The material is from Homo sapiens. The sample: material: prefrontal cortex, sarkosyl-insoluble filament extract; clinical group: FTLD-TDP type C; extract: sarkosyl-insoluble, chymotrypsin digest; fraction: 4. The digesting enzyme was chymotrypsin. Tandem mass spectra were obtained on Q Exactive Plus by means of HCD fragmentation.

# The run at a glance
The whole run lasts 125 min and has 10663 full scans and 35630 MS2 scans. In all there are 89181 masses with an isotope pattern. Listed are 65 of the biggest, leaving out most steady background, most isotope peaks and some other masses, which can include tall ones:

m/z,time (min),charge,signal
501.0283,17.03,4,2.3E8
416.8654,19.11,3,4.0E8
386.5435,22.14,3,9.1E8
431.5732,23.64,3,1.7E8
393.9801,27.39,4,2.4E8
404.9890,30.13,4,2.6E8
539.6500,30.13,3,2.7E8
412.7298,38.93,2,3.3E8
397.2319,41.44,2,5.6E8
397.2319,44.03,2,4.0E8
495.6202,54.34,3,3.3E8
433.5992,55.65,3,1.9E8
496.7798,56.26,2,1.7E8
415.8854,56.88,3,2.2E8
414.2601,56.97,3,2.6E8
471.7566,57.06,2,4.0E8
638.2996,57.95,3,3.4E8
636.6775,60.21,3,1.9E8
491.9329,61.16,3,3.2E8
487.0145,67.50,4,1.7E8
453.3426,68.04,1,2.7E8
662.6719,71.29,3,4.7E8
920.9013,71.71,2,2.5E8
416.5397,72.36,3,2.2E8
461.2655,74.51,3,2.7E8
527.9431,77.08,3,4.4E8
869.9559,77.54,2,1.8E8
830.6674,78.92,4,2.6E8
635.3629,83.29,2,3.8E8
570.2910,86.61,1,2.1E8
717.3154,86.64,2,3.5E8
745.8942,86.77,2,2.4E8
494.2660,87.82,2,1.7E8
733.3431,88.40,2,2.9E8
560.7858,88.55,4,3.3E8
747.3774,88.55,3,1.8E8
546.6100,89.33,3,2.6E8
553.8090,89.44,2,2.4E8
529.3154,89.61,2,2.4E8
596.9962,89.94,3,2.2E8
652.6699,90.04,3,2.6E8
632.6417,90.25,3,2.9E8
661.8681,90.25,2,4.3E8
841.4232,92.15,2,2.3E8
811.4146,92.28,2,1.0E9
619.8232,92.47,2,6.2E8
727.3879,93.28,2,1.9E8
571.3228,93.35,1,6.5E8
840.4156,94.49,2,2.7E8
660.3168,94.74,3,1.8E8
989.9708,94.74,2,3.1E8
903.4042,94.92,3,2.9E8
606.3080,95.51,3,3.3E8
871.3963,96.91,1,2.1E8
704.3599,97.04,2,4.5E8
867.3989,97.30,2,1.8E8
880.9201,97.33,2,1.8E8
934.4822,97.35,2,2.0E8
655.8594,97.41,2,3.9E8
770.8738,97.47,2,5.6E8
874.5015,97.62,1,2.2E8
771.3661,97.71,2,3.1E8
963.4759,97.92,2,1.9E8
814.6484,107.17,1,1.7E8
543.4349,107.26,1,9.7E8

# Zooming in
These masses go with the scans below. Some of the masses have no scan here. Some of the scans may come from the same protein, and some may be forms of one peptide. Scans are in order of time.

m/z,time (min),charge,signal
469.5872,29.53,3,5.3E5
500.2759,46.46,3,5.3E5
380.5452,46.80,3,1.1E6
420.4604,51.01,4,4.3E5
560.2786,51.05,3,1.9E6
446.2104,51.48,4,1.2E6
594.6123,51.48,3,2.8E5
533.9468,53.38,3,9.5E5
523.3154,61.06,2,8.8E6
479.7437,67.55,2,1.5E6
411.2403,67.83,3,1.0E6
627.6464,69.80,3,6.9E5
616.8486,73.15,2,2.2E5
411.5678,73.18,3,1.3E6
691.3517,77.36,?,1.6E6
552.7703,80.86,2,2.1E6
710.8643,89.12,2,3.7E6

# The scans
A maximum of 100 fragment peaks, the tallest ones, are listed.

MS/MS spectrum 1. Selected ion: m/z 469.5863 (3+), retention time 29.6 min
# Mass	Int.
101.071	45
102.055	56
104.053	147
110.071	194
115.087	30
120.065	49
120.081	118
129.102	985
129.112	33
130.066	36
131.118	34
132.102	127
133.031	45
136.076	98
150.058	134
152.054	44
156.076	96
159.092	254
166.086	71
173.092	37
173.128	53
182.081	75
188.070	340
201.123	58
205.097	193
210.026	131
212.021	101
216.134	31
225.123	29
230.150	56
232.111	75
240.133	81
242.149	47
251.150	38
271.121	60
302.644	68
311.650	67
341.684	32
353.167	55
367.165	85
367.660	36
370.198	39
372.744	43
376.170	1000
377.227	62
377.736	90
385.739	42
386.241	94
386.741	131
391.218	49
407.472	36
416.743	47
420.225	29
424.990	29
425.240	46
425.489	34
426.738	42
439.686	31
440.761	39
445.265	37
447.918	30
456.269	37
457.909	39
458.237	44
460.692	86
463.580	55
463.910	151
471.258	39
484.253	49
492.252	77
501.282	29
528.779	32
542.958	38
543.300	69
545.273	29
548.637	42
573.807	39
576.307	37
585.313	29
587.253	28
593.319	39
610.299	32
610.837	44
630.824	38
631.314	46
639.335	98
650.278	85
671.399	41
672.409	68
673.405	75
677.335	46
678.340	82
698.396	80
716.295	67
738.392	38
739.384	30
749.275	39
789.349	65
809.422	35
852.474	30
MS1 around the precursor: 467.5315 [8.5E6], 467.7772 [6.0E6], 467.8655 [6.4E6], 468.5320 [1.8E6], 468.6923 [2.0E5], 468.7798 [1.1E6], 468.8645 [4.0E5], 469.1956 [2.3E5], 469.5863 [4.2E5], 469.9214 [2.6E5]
Explained peaks: y1 +W (205.097) | b4 (501.282) | b4^2 (251.150) | y4-17 (545.273) | y10-18^2 (630.824) | y10-17^2 (631.314) | b2-17 (240.133) | b2-18^2 (120.081) | b3-18 (370.198) | b4-17 (484.253) | b9-18^2 (528.779) | b10-17^2 (593.319) | prec-18^3 (463.580) | prec-17^3 (463.910) | imm. Q (101.071) | imm. E (102.055) | imm. M (104.053) | imm. W (159.092)
ID: KQMLSEKQTKW, uncertain
Source protein: WASH complex subunit 5 (WASHC5, Q12768), if the peptide is right

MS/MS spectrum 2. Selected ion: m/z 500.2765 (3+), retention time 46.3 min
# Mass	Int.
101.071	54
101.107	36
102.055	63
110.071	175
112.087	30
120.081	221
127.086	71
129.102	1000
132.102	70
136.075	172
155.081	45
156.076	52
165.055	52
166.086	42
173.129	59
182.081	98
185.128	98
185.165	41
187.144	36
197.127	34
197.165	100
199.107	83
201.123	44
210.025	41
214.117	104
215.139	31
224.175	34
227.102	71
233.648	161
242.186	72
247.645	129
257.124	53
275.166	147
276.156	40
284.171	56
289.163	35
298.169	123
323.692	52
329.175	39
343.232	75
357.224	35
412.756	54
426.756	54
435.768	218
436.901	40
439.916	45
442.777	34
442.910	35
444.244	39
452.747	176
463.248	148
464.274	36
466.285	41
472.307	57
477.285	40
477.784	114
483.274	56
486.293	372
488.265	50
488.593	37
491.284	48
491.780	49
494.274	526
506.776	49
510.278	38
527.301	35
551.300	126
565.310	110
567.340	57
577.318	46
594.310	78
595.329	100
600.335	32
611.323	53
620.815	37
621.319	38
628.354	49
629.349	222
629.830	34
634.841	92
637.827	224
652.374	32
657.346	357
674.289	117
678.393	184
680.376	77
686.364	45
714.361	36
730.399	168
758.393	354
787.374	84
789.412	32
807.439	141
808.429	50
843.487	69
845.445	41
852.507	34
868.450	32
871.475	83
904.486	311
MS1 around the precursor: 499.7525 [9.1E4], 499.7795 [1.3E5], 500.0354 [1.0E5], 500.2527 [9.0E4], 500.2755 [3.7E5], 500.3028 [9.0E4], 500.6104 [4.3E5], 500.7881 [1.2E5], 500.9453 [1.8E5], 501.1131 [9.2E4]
Explained peaks: y1 +Y (182.081) | y5 (565.310) | y6 +L (678.393) | y7 +E (807.439) | y8 +P (904.486) | y8^2 (452.747) | b3 +RLS (357.224) | b4^2 +H (247.645) | b5 +T (595.329) | b5^2 (298.169) | b2-17^2 (127.086) | b5-18 (577.318) | b5-18^2 (289.163) | int. PELGRV (652.374) | imm. E (102.055) | imm. H (110.071) | imm. R-17 (112.087) | imm. Y (136.075)
ID: RLSHTPELGRVAY, secure
Source protein: Putative RNA-binding protein 15B (RBM15B, Q8NDT2)

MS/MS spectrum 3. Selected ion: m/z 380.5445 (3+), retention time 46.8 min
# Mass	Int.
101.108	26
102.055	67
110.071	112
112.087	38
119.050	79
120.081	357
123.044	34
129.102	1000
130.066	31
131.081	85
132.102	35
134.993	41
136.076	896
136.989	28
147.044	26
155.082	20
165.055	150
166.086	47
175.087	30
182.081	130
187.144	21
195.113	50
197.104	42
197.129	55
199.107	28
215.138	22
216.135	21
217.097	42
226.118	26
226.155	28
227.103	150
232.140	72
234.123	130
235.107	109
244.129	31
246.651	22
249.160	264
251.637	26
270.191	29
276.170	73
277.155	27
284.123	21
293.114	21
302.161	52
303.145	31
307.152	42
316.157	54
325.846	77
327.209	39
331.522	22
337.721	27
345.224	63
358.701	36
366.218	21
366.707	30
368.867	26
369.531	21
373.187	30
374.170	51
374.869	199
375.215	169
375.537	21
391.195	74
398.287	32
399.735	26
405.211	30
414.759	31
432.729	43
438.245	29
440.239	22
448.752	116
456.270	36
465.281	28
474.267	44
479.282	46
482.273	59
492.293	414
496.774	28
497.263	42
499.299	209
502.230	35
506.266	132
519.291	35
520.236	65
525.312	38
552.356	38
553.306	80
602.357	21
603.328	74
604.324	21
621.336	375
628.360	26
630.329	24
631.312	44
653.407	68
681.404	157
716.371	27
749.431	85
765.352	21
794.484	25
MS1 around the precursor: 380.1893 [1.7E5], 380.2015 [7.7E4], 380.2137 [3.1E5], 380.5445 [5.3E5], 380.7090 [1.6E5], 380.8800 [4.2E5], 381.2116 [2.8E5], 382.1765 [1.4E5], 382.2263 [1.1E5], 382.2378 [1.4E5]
Explained peaks: y1 +F (166.086) | y4 +LGR (492.293) | y4^2 (246.651) | y5 +E (621.336) | y6 +K (749.431) | y6^2 (375.215) | y7^2 +F (448.752) | y8^2 +D (506.266) | b2 +KD (244.129) | b3 +F (391.195) | b4 +K (519.291) | y5-18 (603.328) | y6-18^2 (366.218) | y6-17^2 (366.707) | y7-17^2 (440.239) | y8-18^2 (497.263) | b2-18 (226.118) | b2-17 (227.103) | b3-18 (373.187) | b3-17 (374.170) | b4-17^2 (251.637) | b5-18 (630.329) | b5-17 (631.312) | b5-17^2 (316.157) | a1 (101.108) | a2 (216.135) | prec-17^3 (374.869) | int. FKE (405.211) | int. DFKE (520.236) | imm. E (102.055) | imm. R-17 (112.087) | imm. F (120.081)
ID: KDFKELGRF, secure
Source protein: HBS1-like protein (HBS1L, Q9Y450)

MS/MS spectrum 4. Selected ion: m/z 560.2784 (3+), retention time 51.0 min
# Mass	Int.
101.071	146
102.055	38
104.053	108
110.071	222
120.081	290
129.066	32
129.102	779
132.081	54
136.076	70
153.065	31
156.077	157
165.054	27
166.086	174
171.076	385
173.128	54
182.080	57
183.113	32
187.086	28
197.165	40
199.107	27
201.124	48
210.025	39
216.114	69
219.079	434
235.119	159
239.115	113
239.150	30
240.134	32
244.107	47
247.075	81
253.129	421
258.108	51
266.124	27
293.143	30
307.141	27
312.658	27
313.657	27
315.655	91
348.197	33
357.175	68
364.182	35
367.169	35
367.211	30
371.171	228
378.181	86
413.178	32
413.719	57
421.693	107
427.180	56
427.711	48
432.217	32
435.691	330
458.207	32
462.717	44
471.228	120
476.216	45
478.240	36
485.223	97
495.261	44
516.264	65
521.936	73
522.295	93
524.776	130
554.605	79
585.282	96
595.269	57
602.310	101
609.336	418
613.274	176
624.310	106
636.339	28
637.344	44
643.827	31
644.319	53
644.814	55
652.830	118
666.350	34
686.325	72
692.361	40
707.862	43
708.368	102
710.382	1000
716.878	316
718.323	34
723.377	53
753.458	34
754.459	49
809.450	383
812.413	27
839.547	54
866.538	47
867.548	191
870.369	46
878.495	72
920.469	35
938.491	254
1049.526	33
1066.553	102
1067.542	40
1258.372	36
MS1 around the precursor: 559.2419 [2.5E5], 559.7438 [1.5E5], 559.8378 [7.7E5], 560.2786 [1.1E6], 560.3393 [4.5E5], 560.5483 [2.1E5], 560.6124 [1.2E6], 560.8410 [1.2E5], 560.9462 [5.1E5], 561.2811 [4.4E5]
Explained peaks: y1 +F (166.086) | y4 +SRL (522.295) | y5 +S (609.336) | y6 +T (710.382) | y7 +V (809.450) | y8 +E (938.491) | y9 +Q (1066.553) | y10^2 +H (602.310) | y11^2 +T (652.830) | y12^2 +K (716.878) | y13^3 +M (521.936) | b2 +DM (247.075) | b4 +KT (476.216) | b5 +H (613.274) | b5^2 (307.141) | b6^2 +Q (371.171) | b7 +E (870.369) | b7^2 (435.691) | b8^2 +V (485.223) | y9-17 (1049.526) | y9-18^2 (524.776) | y11-18^2 (643.827) | y11-17^2 (644.319) | y12-17^2 (708.368) | b4-18 (458.207) | b5-18 (595.269) | b7-17^2 (427.180) | a2 (219.079) | a5 (585.282) | prec-17^3 (554.605) | int. VT-28 (173.128) | int. VT-18 (183.113) | int. VT (201.124) | int. TH (239.115) | int. QE (258.108) | int. HQ (266.124) | int. QEV (357.175) | int. THQ (367.169) | int. KTH (367.211) | int. TSSR (432.217) | imm. Q (101.071) | imm. E (102.055) | imm. M (104.053) | imm. H (110.071) | imm. F (120.081)
ID: DMKTHQEVTSSRLF, secure
Source protein: WASH complex subunit 5 (WASHC5, Q12768)

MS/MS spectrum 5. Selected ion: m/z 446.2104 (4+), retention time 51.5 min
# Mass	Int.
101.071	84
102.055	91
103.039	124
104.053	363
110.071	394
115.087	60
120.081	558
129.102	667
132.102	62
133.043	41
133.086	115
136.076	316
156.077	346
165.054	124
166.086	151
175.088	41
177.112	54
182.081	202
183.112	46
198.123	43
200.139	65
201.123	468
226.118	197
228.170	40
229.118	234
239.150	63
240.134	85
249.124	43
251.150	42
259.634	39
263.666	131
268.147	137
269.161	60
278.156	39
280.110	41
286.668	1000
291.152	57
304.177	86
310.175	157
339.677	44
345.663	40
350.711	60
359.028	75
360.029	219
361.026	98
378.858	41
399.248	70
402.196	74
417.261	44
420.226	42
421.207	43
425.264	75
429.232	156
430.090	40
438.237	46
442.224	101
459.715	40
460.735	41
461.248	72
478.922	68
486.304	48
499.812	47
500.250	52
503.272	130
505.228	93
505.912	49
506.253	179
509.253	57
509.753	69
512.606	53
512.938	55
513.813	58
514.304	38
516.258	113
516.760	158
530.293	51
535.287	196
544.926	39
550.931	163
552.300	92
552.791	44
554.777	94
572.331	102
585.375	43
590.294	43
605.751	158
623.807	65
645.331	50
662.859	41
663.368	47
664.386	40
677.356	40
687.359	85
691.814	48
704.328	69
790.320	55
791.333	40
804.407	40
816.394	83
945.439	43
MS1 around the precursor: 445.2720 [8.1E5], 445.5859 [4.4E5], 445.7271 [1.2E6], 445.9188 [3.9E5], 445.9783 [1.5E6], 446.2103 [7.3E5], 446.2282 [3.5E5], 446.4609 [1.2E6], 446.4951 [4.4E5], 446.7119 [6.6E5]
Explained peaks: y1 +H (156.077) | y2 +I (269.161) | y3 +R (425.264) | y4 +F (572.331) | y4^2 (286.668) | y5 +D (687.359) | y6 +E (816.394) | y7 +E (945.439) | y12^3 (550.931) | b3 +MNR (402.196) | b4 +K (530.293) | b5^2 +C[Carbamidomethyl] (345.663) | b9^2 (605.751) | b11^3 +FR (505.228) | y2-18 (251.150) | y4-17^2 (278.156) | int. NRK (399.248) | int. FRI (417.261) | imm. E (102.055) | imm. M (104.053) | imm. H (110.071) | imm. F (120.081) | imm. C(cam) (133.043)
ID: MNRKC[Carbamidomethyl]FEEDFRIH, secure
Source protein: Striatin-interacting protein 1 (STRIP1, Q5VSL9)

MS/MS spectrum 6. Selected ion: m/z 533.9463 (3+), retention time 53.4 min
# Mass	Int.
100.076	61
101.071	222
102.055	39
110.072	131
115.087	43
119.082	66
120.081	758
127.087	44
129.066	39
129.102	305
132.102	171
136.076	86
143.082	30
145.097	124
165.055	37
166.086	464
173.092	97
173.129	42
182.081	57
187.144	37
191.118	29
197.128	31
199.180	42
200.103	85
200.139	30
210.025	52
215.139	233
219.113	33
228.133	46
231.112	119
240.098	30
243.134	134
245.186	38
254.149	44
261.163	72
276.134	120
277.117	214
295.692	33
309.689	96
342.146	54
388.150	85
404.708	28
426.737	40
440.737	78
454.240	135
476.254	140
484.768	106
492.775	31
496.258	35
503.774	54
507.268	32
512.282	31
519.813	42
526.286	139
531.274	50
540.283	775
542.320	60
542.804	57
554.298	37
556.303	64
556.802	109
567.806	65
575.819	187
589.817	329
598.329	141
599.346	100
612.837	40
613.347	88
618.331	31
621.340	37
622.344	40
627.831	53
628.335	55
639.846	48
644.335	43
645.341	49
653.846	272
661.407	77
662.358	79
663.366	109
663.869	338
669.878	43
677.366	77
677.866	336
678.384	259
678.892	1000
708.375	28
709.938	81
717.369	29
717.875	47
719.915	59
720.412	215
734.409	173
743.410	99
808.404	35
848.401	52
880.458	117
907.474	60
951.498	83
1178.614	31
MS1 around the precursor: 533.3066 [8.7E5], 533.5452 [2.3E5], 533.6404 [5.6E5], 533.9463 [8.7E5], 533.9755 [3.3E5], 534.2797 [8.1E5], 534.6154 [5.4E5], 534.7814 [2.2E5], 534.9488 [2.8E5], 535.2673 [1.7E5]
Explained peaks: y1 +F (166.086) | y9^2 (556.802) | b2 +AT (173.092) | b6 (644.335) | b7 +V (743.410) | b8 +H (880.458) | b8^2 (440.737) | b9 +A (951.498) | b9^2 (476.254) | b10^2 +Q (540.283) | b11^2 +V (589.817) | b12^2 +Q (653.846) | b13^2 +Q (717.875) | y2-18 (276.134) | y2-17 (277.117) | b3-18 (254.149) | b10-18^2 (531.274) | a2 (145.097) | imm. Q (101.071) | imm. E (102.055) | imm. H (110.072) | imm. F (120.081)
ID: ATVSERVHAQVQQF, secure
Source protein: WASH complex subunit 5 (WASHC5, Q12768)

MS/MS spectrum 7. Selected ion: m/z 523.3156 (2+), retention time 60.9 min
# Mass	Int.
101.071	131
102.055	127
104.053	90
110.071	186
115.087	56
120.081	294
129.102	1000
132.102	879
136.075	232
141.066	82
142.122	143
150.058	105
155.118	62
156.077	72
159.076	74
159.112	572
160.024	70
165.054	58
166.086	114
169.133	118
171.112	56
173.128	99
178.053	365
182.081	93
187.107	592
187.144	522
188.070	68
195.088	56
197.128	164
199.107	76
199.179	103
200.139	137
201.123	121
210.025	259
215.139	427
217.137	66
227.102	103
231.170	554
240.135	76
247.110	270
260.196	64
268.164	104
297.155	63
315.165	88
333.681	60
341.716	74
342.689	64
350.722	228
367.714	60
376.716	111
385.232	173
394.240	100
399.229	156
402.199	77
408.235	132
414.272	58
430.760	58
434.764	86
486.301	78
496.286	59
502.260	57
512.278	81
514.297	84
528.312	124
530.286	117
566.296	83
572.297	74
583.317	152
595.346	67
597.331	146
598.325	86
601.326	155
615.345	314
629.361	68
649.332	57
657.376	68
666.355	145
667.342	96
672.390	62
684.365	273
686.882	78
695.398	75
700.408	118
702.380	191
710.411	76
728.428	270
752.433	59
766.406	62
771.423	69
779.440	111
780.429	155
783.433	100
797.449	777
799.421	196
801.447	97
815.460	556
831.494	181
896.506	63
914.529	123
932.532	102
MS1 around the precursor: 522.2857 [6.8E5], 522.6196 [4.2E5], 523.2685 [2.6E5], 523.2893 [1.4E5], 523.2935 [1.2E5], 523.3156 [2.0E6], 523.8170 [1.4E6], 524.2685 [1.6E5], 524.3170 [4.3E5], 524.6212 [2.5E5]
Explained peaks: y1 +L (132.102) | y2 +V (231.170) | y8 (831.494) | y9 +T (932.532) | b2 +IT (215.139) | b4 +AK (414.272) | b5 +N (528.312) | b6 +S (615.345) | b7 +I (728.428) | b8 +S (815.460) | b8^2 (408.235) | b9 +V (914.529) | b2-18 (197.128) | b3-18 (268.164) | b6-18 (597.331) | b7-18 (710.411) | b8-18 (797.449) | b8-18^2 (399.229) | a2 (187.144) | int. NSI-18 (297.155) | int. NSI (315.165) | int. NSIS (402.199)
ID: ITAKNSISVL, secure
Source protein: Striatin-interacting protein 1 (STRIP1, Q5VSL9) (or a close relative)

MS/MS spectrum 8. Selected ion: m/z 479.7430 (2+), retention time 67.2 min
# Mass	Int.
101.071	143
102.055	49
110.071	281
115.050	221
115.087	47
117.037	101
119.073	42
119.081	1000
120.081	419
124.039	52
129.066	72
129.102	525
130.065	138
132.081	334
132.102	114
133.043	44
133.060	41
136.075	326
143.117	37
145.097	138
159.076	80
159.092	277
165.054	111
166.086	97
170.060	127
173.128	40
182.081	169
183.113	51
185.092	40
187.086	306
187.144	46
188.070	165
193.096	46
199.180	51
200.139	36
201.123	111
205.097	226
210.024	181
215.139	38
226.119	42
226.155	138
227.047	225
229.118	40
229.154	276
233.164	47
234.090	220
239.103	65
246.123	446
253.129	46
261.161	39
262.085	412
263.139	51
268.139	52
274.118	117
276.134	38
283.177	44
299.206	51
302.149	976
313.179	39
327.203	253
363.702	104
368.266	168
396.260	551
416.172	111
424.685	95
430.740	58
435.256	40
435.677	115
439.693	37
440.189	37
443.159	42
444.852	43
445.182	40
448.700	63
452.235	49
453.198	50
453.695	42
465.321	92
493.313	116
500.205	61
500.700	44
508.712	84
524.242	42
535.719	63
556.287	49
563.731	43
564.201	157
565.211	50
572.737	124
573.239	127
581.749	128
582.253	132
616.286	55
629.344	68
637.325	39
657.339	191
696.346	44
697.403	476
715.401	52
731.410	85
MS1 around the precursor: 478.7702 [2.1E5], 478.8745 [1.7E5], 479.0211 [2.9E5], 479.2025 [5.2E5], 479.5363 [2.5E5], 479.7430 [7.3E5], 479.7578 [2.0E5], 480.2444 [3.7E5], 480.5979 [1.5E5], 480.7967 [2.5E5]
Explained peaks: nothing assigned
ID: unknown

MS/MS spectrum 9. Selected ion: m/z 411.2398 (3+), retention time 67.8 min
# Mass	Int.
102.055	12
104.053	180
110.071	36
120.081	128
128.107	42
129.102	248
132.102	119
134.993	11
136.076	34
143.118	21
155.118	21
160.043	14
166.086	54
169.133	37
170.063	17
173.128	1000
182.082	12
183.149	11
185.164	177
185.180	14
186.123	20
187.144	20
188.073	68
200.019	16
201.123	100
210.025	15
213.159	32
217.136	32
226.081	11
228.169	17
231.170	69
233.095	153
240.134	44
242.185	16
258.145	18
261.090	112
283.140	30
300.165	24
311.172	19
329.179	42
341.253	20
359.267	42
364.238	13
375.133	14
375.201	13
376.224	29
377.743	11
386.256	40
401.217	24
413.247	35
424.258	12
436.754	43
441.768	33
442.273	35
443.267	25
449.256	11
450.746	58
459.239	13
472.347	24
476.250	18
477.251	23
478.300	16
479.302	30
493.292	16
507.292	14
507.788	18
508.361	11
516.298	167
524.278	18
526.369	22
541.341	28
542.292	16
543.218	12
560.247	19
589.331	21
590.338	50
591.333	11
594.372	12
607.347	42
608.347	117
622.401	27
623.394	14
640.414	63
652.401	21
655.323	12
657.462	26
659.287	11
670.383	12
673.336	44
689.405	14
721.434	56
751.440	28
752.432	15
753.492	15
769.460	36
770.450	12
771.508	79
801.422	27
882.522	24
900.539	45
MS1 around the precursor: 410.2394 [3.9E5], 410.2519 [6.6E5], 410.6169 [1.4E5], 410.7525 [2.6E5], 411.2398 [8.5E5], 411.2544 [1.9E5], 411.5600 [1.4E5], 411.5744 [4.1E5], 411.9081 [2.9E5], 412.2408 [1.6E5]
Explained peaks: y1 +L (132.102) | y2 +V (231.170) | y3 +K (359.267) | y4 +I (472.347) | y6 +GK (657.462) | y7 +N (771.508) | y7^2 (386.256) | y8 +E (900.539) | y9^2 +M (516.298) | b2 +SL (201.123) | y2-18 (213.159) | y3-18 (341.253) | y7-17^2 (377.743) | y8-18^2 (441.768) | y9-18^2 (507.292) | y9-17^2 (507.788) | b10-17^2 (542.292) | a2 (173.128) | int. GK (186.123) | int. KV (228.169) | int. ME-28 (233.095) | int. KI (242.185) | int. ME (261.090) | int. NGK (300.165) | int. MEN (375.133) | int. NGKI (413.247) | imm. E (102.055) | imm. M (104.053) | y8-18^2+i (442.273)
ID: SLMENGKIKVL, secure
Source protein: Apolipoprotein D (APOD, P05090)

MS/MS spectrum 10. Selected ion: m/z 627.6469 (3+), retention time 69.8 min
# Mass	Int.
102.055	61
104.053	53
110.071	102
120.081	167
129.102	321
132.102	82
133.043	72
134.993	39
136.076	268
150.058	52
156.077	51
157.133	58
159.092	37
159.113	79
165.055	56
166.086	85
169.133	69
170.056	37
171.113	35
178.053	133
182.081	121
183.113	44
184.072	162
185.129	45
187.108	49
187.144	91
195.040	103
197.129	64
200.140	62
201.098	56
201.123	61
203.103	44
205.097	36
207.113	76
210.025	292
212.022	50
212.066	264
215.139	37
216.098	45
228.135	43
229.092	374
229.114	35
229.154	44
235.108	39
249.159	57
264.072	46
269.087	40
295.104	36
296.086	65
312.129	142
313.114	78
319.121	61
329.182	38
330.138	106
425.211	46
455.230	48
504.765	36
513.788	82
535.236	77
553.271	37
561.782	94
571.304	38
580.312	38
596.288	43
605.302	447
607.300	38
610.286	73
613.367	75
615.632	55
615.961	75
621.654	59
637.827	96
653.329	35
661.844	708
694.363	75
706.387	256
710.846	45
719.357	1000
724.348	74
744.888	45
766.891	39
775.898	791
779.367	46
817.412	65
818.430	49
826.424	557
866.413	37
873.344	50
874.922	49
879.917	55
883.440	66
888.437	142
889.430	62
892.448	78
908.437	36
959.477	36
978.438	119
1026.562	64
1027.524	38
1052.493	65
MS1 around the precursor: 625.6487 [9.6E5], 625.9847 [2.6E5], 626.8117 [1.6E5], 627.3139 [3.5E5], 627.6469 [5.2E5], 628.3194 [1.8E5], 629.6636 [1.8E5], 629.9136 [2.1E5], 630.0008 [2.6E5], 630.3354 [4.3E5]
Explained peaks: y1 +Y (182.081) | y3 +SR (425.211) | y7^2 (455.230) | y8^2 +V (504.765) | y9^2 +N (561.782) | y10^2 +S (605.302) | y11^2 +L (661.844) | y12^2 +D (719.357) | y13^2 +L (775.898) | y14^2 +T (826.424) | y15^2 +N (883.440) | b2 +NN (229.092) | b3 +T (330.138) | y9-17^2 (553.271) | y12-17^2 (710.846) | y13-18^2 (766.891) | y14-18^2 (817.412) | y15-17^2 (874.922) | b2-17 (212.066) | b3-18 (312.129) | b3-17 (313.114) | b6-18 (653.329) | a2 (201.098) | int. LS-18 (183.113) | int. TL-28 (187.144) | int. TL-18 (197.129) | int. LS (201.123) | int. TL (215.139) | int. NT (216.098) | int. NTL (329.182) | imm. E (102.055) | imm. Y (136.076)
ID: NNTLDLSNVREQASRY via the M+1 peak, secure
Source protein: WASH complex subunit 5 (WASHC5, Q12768)

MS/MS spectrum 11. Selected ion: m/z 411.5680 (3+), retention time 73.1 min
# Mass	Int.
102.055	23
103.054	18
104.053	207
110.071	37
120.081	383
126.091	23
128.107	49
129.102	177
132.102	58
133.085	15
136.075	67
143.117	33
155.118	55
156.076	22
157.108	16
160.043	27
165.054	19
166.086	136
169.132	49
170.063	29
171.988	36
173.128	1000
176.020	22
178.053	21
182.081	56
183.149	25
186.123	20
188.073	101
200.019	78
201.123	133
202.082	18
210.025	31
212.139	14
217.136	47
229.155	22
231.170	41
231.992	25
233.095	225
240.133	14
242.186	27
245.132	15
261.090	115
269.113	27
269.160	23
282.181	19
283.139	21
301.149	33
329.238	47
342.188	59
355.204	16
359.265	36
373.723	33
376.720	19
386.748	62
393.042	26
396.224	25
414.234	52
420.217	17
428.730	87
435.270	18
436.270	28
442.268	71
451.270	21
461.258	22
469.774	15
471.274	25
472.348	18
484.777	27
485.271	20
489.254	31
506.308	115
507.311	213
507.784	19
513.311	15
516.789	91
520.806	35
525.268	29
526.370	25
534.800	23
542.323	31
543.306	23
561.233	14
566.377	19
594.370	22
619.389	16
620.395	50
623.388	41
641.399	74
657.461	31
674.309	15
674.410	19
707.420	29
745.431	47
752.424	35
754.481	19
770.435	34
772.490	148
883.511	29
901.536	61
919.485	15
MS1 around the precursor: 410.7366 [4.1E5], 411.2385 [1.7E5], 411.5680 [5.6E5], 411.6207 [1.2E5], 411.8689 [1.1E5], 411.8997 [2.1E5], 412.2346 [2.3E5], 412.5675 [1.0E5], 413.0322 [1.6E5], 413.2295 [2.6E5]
Relative to scan 9, this peptide measures about 0.98 Da heavier. Shared peaks include scan 9's b2, y1, y2, y3, y4 and y6. Shifted by that mass, divided by the ion's charge: that scan's y7 to 772.490, y7^2 to 386.748, y8 to 901.536, y9^2 to 516.789.
Explained peaks: y1 +L (132.102) | y2 +V (231.170) | y3 +K (359.265) | y4 +I (472.348) | y6 +GK (657.461) | y6^2 (329.238) | y7 +N[Deamidated] (772.490) | y7^2 (386.748) | y8 +E (901.536) | y8^2 (451.270) | y9^2 +M (516.789) | b2 +SL (201.123) | y8-18^2 (442.268) | y9-18^2 (507.784) | a2 (173.128) | int. N[Deamidated]GK (301.149) | int. N[Deamidated]GKI (414.234) | imm. E (102.055) | imm. M (104.053)
ID: SLMEN[Deamidated]GKIKVL, secure
Source protein: Apolipoprotein D (APOD, P05090)

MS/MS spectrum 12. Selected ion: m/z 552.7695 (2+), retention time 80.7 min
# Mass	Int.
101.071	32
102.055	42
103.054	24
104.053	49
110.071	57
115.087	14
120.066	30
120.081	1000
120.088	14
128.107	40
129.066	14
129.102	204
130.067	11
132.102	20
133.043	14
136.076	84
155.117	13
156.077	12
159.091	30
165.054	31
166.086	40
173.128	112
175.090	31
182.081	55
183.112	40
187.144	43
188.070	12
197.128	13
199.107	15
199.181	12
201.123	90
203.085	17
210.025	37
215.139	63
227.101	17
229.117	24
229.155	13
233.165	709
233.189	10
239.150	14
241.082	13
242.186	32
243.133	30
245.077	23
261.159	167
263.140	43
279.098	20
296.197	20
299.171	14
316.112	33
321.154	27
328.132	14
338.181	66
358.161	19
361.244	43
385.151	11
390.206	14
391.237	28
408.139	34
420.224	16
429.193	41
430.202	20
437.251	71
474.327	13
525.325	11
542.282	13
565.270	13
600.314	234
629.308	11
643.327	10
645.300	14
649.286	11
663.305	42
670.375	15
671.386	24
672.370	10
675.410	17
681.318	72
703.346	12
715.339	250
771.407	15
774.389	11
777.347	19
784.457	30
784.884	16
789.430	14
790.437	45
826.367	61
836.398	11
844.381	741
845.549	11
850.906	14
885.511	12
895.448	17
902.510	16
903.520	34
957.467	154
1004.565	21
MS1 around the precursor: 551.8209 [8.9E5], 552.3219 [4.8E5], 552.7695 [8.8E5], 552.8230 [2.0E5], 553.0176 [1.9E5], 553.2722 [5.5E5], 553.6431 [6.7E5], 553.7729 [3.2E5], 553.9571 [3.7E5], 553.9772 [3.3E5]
Explained peaks: y1 +Y (182.081) | y2 +R (338.181) | y3 +V (437.251) | y4 +Y (600.314) | y5 +D (715.339) | y6 +E (844.381) | y7 +L (957.467) | b2 +FL (261.159) | b3 +E (390.206) | y2-17 (321.154) | y3-17 (420.224) | y6-18 (826.367) | a2 (233.165) | int. LE-28 (215.139) | int. LE (243.133) | int. ED (245.077) | int. YV (263.140) | int. DY (279.098) | int. LED (358.161) | int. EDY (408.139) | imm. E (102.055) | imm. F (120.081) | imm. Y (136.076)
ID: FLEDYVRY, secure
Source protein: WASH complex subunit 5 (WASHC5, Q12768)

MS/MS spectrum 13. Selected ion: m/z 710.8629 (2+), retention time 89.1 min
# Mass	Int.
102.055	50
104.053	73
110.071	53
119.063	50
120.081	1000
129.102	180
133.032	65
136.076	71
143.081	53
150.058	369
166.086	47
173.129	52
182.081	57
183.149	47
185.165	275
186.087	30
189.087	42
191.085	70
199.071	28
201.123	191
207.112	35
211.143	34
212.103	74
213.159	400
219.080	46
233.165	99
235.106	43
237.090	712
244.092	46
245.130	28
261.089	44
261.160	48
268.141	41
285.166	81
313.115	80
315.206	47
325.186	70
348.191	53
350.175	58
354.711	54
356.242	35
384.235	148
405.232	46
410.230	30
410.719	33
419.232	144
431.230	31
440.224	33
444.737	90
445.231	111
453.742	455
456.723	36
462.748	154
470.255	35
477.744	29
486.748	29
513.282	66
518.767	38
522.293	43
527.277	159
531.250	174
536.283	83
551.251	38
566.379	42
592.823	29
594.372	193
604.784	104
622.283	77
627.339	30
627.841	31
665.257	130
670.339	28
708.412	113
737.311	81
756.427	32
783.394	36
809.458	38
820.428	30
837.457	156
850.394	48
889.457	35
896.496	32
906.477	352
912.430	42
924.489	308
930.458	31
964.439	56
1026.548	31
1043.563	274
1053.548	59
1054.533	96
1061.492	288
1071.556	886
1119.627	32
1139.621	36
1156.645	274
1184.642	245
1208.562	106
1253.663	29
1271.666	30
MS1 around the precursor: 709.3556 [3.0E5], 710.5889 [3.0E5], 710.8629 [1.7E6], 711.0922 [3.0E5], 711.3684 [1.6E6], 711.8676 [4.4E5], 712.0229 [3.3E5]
Explained peaks: y1 +M (150.058) | y2 +S (237.090) | y3 +I (350.175) | b2 +QR (285.166) | b3 +V (384.235) | b5 +PI (594.372) | b6 +N (708.412) | b6^2 (354.711) | b7 +E (837.457) | b7^2 (419.232) | b8 +S (924.489) | b8^2 (462.748) | b9 +F (1071.556) | b9^2 (536.283) | b10 +I (1184.642) | b10^2 (592.823) | b11 +S (1271.666) | y2-18 (219.080) | b2-17 (268.141) | b7-17 (820.428) | b7-18^2 (410.230) | b7-17^2 (410.719) | b8-18 (906.477) | b8-18^2 (453.742) | b9-18 (1053.548) | b9-17 (1054.533) | b9-18^2 (527.277) | b11-18 (1253.663) | b11-18^2 (627.339) | a3 (356.242) | a5 (566.379) | a7 (809.458) | a8 (896.496) | a9 (1043.563) | a10 (1156.645) | int. IS-28 (173.129) | int. PI-28 (183.149) | int. IS (201.123) | int. SF-28 (207.112) | int. PI (211.143) | int. FI-28 (233.165) | int. SF (235.106) | int. NE (244.092) | int. FI (261.160) | int. PIN (325.186) | int. SFI (348.191) | imm. E (102.055) | imm. M (104.053) | imm. F (120.081) | b11-18^2+i (627.841)
ID: QRVPINESFISM, secure
Source protein: WASH complex subunit 5 (WASHC5, Q12768)

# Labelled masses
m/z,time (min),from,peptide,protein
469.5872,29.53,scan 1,KQMLSEKQTKW (uncertain),"WASHC5, if the peptide is right"
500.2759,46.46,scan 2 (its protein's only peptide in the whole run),RLSHTPELGRVAY,RBM15B (rests on one peptide)
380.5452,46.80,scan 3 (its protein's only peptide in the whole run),KDFKELGRF,HBS1L (rests on one peptide)
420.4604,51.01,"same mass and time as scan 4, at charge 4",DMKTHQEVTSSRLF,WASHC5
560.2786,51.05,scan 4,DMKTHQEVTSSRLF,WASHC5
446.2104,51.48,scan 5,MNRKC[Carbamidomethyl]FEEDFRIH,STRIP1
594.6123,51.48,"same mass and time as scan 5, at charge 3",MNRKC[Carbamidomethyl]FEEDFRIH,STRIP1
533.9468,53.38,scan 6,ATVSERVHAQVQQF,WASHC5
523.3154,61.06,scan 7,ITAKNSISVL,STRIP1 (or a close relative)
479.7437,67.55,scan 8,no label,-
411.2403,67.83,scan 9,SLMENGKIKVL,APOD
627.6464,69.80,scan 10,NNTLDLSNVREQASRY via the M+1 peak,WASHC5
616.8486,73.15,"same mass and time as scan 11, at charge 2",SLMEN[Deamidated]GKIKVL,APOD
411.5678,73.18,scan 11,SLMEN[Deamidated]GKIKVL,APOD
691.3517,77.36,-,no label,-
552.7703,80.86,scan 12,FLEDYVRY,WASHC5
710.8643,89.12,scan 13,QRVPINESFISM,WASHC5

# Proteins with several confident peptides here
- Scans 4, 6, 10, 12 and 13: 5 peptides of WASH complex subunit 5 (WASHC5, Q12768). These scans cover residues 213-224, 315-344, 848-861 and 1128-1135 of its 1159 residues. Scan 1 may belong here too.
- Scans 5 and 7: 2 peptides of Striatin-interacting protein 1 (STRIP1, Q5VSL9). These scans cover residues 96-108 and 625-634 of its 837 residues. 1 of the peptides could also come from a close relative.